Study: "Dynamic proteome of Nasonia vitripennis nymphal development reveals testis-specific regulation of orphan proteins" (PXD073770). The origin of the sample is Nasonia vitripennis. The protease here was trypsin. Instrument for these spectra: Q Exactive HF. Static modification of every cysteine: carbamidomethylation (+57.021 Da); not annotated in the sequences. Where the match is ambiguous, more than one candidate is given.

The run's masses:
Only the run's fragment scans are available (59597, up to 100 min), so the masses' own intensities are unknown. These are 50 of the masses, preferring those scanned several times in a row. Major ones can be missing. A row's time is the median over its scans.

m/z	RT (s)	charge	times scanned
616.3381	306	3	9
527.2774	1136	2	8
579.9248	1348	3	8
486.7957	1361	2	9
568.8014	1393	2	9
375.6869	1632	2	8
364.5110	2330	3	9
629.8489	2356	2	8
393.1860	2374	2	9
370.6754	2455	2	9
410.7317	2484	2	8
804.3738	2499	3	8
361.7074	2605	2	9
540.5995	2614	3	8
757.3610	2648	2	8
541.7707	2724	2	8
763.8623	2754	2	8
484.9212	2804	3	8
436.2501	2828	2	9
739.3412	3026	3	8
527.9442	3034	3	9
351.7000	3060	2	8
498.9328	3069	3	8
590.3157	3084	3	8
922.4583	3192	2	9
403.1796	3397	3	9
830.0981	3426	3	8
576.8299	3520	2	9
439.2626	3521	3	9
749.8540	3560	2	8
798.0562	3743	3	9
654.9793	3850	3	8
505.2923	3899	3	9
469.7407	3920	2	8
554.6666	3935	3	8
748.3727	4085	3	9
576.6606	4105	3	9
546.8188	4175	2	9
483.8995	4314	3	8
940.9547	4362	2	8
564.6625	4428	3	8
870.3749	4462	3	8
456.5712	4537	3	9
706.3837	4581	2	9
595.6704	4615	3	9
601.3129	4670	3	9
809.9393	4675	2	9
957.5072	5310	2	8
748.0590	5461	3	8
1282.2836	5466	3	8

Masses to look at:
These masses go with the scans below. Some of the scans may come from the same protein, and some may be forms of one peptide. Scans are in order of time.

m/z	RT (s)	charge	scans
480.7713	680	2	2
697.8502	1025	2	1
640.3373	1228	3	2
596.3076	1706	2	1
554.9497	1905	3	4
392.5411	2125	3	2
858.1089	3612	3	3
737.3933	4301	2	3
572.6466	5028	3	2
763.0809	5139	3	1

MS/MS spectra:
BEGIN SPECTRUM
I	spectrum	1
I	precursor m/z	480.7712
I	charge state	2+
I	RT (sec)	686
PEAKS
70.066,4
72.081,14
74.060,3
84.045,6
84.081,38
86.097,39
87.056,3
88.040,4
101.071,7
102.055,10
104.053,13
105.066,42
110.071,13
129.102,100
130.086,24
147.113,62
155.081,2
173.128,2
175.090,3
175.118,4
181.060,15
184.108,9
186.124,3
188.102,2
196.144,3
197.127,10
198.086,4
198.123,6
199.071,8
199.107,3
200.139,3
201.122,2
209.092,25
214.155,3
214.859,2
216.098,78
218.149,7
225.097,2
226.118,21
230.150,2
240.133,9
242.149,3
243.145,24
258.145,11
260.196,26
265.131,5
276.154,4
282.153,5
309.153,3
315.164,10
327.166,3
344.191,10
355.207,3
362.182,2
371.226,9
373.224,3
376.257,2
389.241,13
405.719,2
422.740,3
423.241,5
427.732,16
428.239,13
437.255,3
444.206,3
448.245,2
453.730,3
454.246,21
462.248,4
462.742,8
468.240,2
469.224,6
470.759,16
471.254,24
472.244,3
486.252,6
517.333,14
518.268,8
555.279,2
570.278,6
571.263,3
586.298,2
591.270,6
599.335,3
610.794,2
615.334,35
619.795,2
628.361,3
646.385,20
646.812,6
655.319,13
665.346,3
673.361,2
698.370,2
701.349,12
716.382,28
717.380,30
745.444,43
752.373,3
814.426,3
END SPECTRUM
Candidate sequences:
1) SQVEKELK [near certain]
Protein: 14-3-3 protein epsilon (100114066, A0A7M7H8P9)
Fragment ions: 72.081 = Imm-V, 84.045 = Imm-E-H2O, 84.081 = Imm-K-NH3, 86.097 = Imm-L/I, 101.071 = Imm-Q, 102.055 = Imm-E, 129.102 = y1-H2O, 130.086 = y1-NH3, 147.113 = y1, 188.102 = a2, 198.086 = b2-H2O, 199.071 = b2-NH3, 216.098 = b2, 260.196 = y2, 315.164 = b3, 371.226 = y3-H2O, 373.224 = y6++, 389.241 = y3, 437.255 = y7++, 444.206 = b4, 486.252 = int VEKE, 517.333 = y4, 555.279 = b5-NH3, 628.361 = y5-H2O, 646.385 = y5, 701.349 = b6, 745.444 = y6, 814.426 = b7

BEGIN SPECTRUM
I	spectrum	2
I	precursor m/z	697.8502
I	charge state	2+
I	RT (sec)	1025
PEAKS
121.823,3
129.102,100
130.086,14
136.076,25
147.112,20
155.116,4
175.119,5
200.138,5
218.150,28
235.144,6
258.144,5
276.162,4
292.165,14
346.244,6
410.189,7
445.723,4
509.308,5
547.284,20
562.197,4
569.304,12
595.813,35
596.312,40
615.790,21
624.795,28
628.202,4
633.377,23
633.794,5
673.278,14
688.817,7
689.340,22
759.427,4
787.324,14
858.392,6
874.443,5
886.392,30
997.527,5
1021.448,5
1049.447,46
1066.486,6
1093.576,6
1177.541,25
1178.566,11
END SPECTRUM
Candidate sequences:
1) [Acetyl]-TEREDNVYKAK [near certain]
Protein: 14-3-3 protein epsilon (100114066, A0A7M7H8P9)
Fragment ions: 129.102 = y1-H2O, 130.086 = y1-NH3, 136.076 = Imm-Y, 147.112 = y1, 200.138 = y2-H2O, 218.150 = y2, 292.165 = int YK, 346.244 = y3, 509.308 = y4, 615.790 = b10-H2O++, 624.795 = b10++, 673.278 = b5, 689.340 = precursor-NH3++, 787.324 = b6, 858.392 = a7, 886.392 = b7, 1049.447 = b8, 1177.541 = b9

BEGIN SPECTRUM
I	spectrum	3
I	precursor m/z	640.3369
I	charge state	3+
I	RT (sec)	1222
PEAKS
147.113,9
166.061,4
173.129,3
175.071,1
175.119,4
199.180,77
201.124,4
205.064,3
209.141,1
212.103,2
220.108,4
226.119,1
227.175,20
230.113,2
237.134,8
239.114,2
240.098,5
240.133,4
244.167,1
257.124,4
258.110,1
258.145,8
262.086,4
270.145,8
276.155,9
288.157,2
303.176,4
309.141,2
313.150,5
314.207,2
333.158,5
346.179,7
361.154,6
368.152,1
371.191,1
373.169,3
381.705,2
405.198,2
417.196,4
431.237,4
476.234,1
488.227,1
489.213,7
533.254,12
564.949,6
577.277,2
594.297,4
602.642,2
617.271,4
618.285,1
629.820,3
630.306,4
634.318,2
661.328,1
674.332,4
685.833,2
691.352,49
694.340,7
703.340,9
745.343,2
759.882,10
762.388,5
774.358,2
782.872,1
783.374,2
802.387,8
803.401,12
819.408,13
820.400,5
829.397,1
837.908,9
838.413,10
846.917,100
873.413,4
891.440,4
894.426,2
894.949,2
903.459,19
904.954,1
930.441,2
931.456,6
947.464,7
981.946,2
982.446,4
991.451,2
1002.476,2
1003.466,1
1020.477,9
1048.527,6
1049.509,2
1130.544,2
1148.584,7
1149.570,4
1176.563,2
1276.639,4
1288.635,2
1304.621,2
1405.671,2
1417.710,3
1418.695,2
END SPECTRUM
Candidate sequences:
1) IISSIEQKEETKGAEEK [near certain]
Protein: 14-3-3 protein epsilon (100114066, A0A7M7H8P9)
Fragment ions: 147.113 = y1, 173.129 = int IS-CO, 175.071 = int SS, 199.180 = a2, 201.124 = int IS, 227.175 = b2, 230.113 = int EQ-CO, 240.098 = int EQ-H2O, 258.110 = int EQ, 258.145 = y2-H2O, 270.145 = int ISS-H2O, 276.155 = y2, 288.157 = int ISS, 314.207 = b3, 371.191 = int IEQ, 381.705 = y7++, 405.198 = y3, 417.196 = int SSIE, 476.234 = y4, 533.254 = y5, 564.949 = y15+++, 602.642 = y16+++, 629.820 = b11++, 630.306 = y11-NH3++, 694.340 = y12-H2O++, 703.340 = y12++, 759.882 = y13++, 762.388 = y7, 803.401 = y14++, 837.908 = y15-H2O++, 838.413 = y15-NH3++, 846.917 = y15++, 891.440 = y8, 894.949 = y16-NH3++, 903.459 = y16++, 1002.476 = y9-H2O, 1003.466 = y9-NH3, 1020.477 = y9, 1148.584 = y10, 1276.639 = y11, 1405.671 = y12
Another precursor seems to contribute: M[Oxidation]GGVQQQQTQQPYQQR, charge 3, m/z 640.97; its peaks: 175.119 = y1, 205.064 = b2, 262.086 = b3, 303.176 = y2, 361.154 = b4, 431.237 = y3, 489.213 = b5, 594.297 = y4, 617.271 = b6, 691.352 = y5, 819.408 = y6, 947.464 = y7

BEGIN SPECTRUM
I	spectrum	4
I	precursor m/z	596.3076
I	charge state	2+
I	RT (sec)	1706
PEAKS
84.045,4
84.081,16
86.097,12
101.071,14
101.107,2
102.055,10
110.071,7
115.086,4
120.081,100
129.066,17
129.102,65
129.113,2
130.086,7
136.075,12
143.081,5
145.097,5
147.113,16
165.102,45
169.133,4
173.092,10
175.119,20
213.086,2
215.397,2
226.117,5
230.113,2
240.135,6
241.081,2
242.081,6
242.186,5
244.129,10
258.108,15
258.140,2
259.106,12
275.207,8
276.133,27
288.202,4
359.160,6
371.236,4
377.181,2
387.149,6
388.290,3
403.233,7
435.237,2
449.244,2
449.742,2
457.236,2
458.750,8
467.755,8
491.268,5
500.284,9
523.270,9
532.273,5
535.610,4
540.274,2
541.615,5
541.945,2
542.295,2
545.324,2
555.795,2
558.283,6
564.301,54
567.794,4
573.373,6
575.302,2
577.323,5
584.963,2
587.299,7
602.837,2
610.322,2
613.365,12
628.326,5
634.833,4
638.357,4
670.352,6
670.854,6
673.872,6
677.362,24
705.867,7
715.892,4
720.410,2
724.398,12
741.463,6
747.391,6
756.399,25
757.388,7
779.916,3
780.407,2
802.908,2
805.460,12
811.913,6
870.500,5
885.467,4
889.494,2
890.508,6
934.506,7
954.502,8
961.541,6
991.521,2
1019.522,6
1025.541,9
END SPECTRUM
Candidate sequences:
1) GAEEKLEM[Oxidation]IR [near certain]
Protein: 14-3-3 protein epsilon (100114066, A0A7M7H8P9)
Fragment ions: 84.045 = Imm-E-H2O, 84.081 = Imm-K-NH3, 86.097 = Imm-L/I, 101.071 = a2, 101.107 = Imm-K, 102.055 = Imm-E, 129.066 = b2, 129.113 = Imm-R, 175.119 = y1, 230.113 = a3, 258.108 = b3, 288.202 = y2, 371.236 = y3-CH4SO, 387.149 = b4, 403.233 = y6++, 435.237 = y3, 458.750 = y7-H2O++, 467.755 = y7++, 500.284 = y4-CH4SO, 523.270 = y8-H2O++, 532.273 = y8++, 564.301 = precursor-CH4SO++, 567.794 = y9++, 587.299 = precursor-H2O++, 610.322 = b6-H2O, 613.365 = y5-CH4SO, 628.326 = b6, 677.362 = y5, 741.463 = y6-CH4SO, 805.460 = y6, 870.500 = y7-CH4SO, 934.506 = y7
Another precursor seems to contribute: FQTAADKASFM[Oxidation]GQLKK, charge 3, m/z 596.31; its peaks: 147.113 = y1, 275.207 = y2, 276.133 = b2, 377.181 = b3, 388.290 = y3, 573.373 = y5, 720.410 = y6, 954.502 = y8, 1025.541 = y9

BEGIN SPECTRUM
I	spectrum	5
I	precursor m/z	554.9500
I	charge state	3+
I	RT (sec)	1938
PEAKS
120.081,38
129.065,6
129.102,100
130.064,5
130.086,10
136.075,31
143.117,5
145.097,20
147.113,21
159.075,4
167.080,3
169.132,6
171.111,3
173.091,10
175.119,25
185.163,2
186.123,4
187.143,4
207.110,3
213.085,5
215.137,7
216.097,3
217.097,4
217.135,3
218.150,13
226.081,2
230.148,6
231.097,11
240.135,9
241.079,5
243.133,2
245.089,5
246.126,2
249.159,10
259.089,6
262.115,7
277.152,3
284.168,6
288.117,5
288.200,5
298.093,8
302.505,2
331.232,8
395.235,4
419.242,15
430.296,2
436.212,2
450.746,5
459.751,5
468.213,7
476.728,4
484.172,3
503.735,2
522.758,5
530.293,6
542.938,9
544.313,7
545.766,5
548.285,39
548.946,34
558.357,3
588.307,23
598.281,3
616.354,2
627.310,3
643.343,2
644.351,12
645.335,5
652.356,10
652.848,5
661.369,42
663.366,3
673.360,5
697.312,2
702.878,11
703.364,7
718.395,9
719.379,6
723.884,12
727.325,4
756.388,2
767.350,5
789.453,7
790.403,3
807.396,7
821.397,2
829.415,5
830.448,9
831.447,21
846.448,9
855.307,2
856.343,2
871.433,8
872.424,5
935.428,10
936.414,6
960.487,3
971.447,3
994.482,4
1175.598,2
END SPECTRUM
Candidate sequences:
1) EETKGAEEKLEMIR [near certain]
Protein: 14-3-3 protein epsilon (100114066, A0A7M7H8P9)
Fragment ions: 175.119 = y1, 231.097 = a2, 241.079 = b2-H2O, 259.089 = b2, 288.200 = y2, 395.235 = y6++, 419.242 = y3, 450.746 = y7-H2O++, 548.285 = y4, 548.946 = precursor-H2O+++, 588.307 = y10++, 598.281 = b6-H2O, 643.343 = y11-H2O++, 652.356 = y11++, 661.369 = y5, 702.878 = y12++, 727.325 = b7-H2O, 1175.598 = y10

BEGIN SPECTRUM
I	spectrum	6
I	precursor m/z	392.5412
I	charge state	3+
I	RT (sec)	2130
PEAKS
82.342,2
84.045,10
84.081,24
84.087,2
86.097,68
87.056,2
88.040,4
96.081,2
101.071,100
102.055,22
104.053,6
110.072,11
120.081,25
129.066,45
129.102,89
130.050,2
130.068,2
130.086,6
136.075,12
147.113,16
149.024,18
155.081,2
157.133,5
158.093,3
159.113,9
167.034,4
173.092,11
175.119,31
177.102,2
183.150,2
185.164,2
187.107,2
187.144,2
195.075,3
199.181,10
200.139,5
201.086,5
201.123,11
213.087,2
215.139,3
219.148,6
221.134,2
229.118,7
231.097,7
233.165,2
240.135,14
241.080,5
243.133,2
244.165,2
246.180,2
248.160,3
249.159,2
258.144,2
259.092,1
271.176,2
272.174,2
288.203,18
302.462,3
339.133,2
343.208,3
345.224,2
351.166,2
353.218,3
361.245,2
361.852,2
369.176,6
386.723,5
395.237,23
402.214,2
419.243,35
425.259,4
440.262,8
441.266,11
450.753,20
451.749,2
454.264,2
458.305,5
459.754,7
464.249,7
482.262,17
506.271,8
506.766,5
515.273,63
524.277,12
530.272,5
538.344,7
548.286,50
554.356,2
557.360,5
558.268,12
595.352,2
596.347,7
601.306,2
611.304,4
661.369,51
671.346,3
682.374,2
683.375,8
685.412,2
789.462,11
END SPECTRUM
Relative to scan 4, the neutral mass is about 16.00 Da lighter. The peaks in common include that scan's b2, y1 and y2. Shifted by that mass, divided by the ion's charge: that scan's y3 to 419.243, y5 to 661.369, y6 to 789.462, y6++ to 395.237, y7++ to 459.754.
Candidate sequences:
1) GAEEKLEMIR [near certain]
Protein: 14-3-3 protein epsilon (100114066, A0A7M7H8P9)
Fragment ions: 84.045 = Imm-E-H2O, 84.081 = Imm-K-NH3, 86.097 = Imm-L/I, 101.071 = a2, 102.055 = Imm-E, 104.053 = Imm-M, 129.066 = b2, 130.068 = b2 M+1, 158.093 = y1-NH3, 173.092 = int AE-CO, 175.119 = y1, 201.086 = int AE, 215.139 = int LE-CO, 231.097 = int EE-CO, 240.135 = int EK-H2O, 241.080 = int EE-H2O, 243.133 = int LE, 258.144 = int EK, 259.092 = int EE, 271.176 = y2-NH3, 288.203 = y2, 386.723 = y6-NH3++, 395.237 = y6++, 402.214 = y3-NH3, 419.243 = y3, 450.753 = y7-H2O++, 459.754 = y7++, 515.273 = y8-H2O++, 524.277 = y8++, 530.272 = y4-H2O, 548.286 = y4, 611.304 = b6-NH3, 661.369 = y5, 789.462 = y6

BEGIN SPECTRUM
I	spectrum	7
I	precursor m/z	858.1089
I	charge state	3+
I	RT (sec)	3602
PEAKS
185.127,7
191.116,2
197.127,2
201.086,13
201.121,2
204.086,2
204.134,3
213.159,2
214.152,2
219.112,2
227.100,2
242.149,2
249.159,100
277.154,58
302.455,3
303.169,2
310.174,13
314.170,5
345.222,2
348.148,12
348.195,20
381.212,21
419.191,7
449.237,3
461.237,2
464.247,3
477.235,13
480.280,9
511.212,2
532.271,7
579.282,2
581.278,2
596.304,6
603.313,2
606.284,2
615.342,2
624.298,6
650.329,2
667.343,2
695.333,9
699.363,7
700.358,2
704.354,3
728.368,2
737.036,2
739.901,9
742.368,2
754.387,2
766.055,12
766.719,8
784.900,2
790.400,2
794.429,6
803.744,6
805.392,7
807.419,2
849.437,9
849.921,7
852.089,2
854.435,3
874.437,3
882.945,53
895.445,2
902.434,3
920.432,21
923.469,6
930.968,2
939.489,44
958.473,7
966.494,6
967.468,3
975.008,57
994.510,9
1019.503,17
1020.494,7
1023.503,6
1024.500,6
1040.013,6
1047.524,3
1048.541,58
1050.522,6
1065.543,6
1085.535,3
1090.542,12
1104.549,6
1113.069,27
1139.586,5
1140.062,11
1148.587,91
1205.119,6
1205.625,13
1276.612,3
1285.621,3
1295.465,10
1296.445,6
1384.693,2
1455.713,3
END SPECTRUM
Candidate sequences:
1) YLAEFAIGNDRKEAAENSLVAYK [near certain]
Protein: 14-3-3 protein epsilon (100114066, A0A7M7H8P9)
Fragment ions: 185.127 = int LA, 201.086 = int AE, 201.121 = int SL, 213.159 = int LV, 242.149 = int AIG, 249.159 = a2, 277.154 = b2, 310.174 = y2, 314.170 = int LAE, 348.195 = b3, 381.212 = y3, 419.191 = int AEFA, 449.237 = a4, 461.237 = int LAEF, 477.235 = b4, 480.280 = y4, 596.304 = a5, 606.284 = b5-H2O, 624.298 = b5, 667.343 = a6, 695.333 = b6, 739.901 = y13++, 754.387 = b13++, 766.055 = y21+++, 790.400 = b7-H2O, 794.429 = y7, 852.089 = precursor-H2O+++, 854.435 = y15++, 874.437 = y16-NH3++, 882.945 = y16++, 923.469 = y8, 930.968 = y17-NH3++, 939.489 = y17++, 966.494 = y18-NH3++, 975.008 = y18++, 994.510 = y9, 1040.013 = y19-NH3++, 1048.541 = y19++, 1065.543 = y10, 1104.549 = y20-NH3++, 1113.069 = y20++, 1139.586 = y21-H2O++, 1140.062 = y21-NH3++, 1148.587 = y21++, 1205.119 = y22++, 1205.625 = y22++ M+1
Another precursor seems to contribute: FASDKDDDDDGNWAVDTTEEAVR, charge 3, m/z 857.70; its peaks: 219.112 = b2, 345.222 = y3, 704.354 = y6, 920.432 = y8, 1019.503 = y9, 1090.542 = y10, 1276.612 = y11, 1295.465 = b12

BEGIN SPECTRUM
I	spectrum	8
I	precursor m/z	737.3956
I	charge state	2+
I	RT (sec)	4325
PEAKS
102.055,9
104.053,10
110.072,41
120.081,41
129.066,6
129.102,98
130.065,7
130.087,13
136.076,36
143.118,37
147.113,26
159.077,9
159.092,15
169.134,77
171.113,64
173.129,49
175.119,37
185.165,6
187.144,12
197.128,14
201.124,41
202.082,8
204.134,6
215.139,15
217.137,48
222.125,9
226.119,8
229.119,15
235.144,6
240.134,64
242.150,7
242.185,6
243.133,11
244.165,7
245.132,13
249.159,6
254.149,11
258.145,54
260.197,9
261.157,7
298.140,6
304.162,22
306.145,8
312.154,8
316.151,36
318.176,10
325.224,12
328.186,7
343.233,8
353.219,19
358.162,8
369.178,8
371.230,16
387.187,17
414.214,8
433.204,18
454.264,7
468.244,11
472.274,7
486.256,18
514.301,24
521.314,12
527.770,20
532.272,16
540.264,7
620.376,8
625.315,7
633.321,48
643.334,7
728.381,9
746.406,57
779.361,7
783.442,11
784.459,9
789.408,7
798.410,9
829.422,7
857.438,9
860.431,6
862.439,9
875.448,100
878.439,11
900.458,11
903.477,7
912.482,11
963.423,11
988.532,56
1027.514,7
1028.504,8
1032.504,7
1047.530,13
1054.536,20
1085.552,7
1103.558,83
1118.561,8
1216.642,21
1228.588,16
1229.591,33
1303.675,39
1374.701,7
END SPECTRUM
Candidate sequences:
1) VASLDIELTVEER [near certain]
Protein: 14-3-3 protein epsilon (100114066, A0A7M7H8P9)
Fragment ions: 102.055 = Imm-E, 143.118 = a2, 159.077 = int AS, 171.113 = b2, 173.129 = int SL-CO, 175.119 = y1, 187.144 = int LT-CO, 197.128 = int LT-H2O, 201.124 = int SL, 215.139 = int LT, 229.119 = int LD, 240.134 = b3-H2O, 243.133 = int IE, 258.145 = b3, 298.140 = int SLD-H2O, 304.162 = y2, 316.151 = int SLD, 343.233 = a4, 353.219 = b4-H2O, 358.162 = int DIE, 371.230 = b4, 387.187 = int ASLD, 433.204 = y3, 468.244 = b5-H2O, 486.256 = b5, 532.272 = y4, 633.321 = y5, 643.334 = y11-H2O++, 728.381 = b7, 746.406 = y6, 857.438 = y7-H2O, 875.448 = y7, 988.532 = y8, 1085.552 = y9-H2O, 1103.558 = y9, 1216.642 = y10, 1303.675 = y11, 1374.701 = y12

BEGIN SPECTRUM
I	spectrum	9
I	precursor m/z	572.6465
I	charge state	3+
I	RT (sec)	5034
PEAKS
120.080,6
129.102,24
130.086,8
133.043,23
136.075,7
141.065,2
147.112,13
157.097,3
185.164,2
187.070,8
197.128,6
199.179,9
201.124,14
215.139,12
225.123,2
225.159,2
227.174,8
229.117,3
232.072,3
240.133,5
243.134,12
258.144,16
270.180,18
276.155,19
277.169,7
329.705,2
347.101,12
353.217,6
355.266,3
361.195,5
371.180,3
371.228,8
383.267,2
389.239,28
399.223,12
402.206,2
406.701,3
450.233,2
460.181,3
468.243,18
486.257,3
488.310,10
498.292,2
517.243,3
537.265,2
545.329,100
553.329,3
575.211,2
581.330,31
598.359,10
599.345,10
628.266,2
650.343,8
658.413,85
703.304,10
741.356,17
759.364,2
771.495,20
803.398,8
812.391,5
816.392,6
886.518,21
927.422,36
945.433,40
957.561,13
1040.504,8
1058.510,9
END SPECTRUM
Candidate sequences:
1) ELKDICADILGVLEK [near certain]
Protein: 14-3-3 protein epsilon (100114066, A0A7M7H8P9)
Fragment ions: 129.102 = y1-H2O, 130.086 = y1-NH3, 133.043 = Imm-C(cam), 147.112 = y1, 157.097 = int GV, 187.070 = int AD, 199.179 = int IL-CO, 201.124 = int DI-CO, 215.139 = a2, 225.123 = b2-H2O, 227.174 = int IL, 229.117 = int DI, 232.072 = int CA, 243.134 = b2, 258.144 = y2-H2O, 270.180 = int LGV, 276.155 = y2, 329.705 = y6++, 347.101 = int CAD, 353.217 = b3-H2O, 371.180 = b6-H2O++, 371.228 = b3, 383.267 = int ILGV, 389.239 = y3, 399.223 = int DILG, 406.701 = b7-H2O++, 468.243 = b4-H2O, 486.257 = b4, 488.310 = y4, 517.243 = int KDIC, 545.329 = y5, 581.330 = b5-H2O, 599.345 = b5, 658.413 = y6, 741.356 = b6-H2O, 759.364 = b6, 771.495 = y7, 812.391 = b7-H2O, 886.518 = y8, 927.422 = b8-H2O, 945.433 = b8, 957.561 = y9, 1040.504 = b9-H2O, 1058.510 = b9

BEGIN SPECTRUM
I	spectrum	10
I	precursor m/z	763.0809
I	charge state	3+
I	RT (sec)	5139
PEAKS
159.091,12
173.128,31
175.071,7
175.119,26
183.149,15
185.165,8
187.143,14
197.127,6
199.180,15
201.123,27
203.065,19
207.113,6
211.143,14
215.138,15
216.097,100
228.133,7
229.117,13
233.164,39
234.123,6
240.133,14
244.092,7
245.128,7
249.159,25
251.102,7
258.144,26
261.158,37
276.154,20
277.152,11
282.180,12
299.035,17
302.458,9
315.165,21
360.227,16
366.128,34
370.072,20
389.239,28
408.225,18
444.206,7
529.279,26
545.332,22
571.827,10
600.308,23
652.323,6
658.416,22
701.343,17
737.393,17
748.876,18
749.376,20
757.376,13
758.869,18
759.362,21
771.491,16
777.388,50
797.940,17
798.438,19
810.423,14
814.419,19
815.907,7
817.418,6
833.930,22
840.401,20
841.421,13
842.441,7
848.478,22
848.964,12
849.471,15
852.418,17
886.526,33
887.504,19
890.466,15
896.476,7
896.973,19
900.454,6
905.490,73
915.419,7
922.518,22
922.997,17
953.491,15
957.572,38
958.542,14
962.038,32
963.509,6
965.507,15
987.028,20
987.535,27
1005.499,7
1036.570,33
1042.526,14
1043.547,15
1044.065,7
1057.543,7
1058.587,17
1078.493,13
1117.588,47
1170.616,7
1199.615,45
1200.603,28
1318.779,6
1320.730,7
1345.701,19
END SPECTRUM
Compared with scan 9, this peptide measures about 571.30 Da heavier. Recurring here: scan 9's y2, y3, y5, y6, y7, y8 and y9. Shifted by that mass: scan 9's b2 to 814.419 (b7 here), b4 to 1057.543 (b9 here).
Candidate sequences:
1) SQVEKELKDICADILGVLEK [near certain]
Protein: 14-3-3 protein epsilon (100114066, A0A7M7H8P9)
Fragment ions: 216.097 = b2, 258.144 = y2-H2O, 276.154 = y2, 315.165 = b3, 389.239 = y3, 444.206 = b4, 529.279 = b9++, 545.332 = y5, 658.416 = y6, 701.343 = b6, 737.393 = y13++, 758.869 = b13++, 771.491 = y7, 814.419 = b7, 849.471 = y15-H2O++, 886.526 = y8, 900.454 = b16++, 922.518 = y16++, 957.572 = y9, 987.028 = y17++, 987.535 = y17++ M+1, 1036.570 = y18++, 1057.543 = b9, 1117.588 = y10, 1170.616 = b10, 1345.701 = y12

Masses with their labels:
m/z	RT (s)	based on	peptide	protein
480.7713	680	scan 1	SQVEKELK	14-3-3 protein epsilon (A0A7M7H8P9)
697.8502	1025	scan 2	[Acetyl]-TEREDNVYKAK	14-3-3 protein epsilon (A0A7M7H8P9)
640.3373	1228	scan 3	IISSIEQKEETKGAEEK	14-3-3 protein epsilon (A0A7M7H8P9)
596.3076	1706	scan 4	GAEEKLEM[Oxidation]IR	14-3-3 protein epsilon (A0A7M7H8P9)
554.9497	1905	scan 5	EETKGAEEKLEMIR	14-3-3 protein epsilon (A0A7M7H8P9)
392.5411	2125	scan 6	GAEEKLEMIR	14-3-3 protein epsilon (A0A7M7H8P9)
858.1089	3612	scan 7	YLAEFAIGNDRKEAAENSLVAYK	14-3-3 protein epsilon (A0A7M7H8P9)
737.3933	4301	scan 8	VASLDIELTVEER	14-3-3 protein epsilon (A0A7M7H8P9)
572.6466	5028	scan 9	ELKDICADILGVLEK	14-3-3 protein epsilon (A0A7M7H8P9)
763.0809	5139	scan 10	SQVEKELKDICADILGVLEK	14-3-3 protein epsilon (A0A7M7H8P9)

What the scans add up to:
- Scans 1, 2, 3, 4, 5, 6, 7, 8, 9 and 10: 9 peptides of 14-3-3 protein epsilon (100114066, A0A7M7H8P9). These scans cover residues 2-12, 30-42, 62-83, 87-106 and 131-153 of its 261 residues.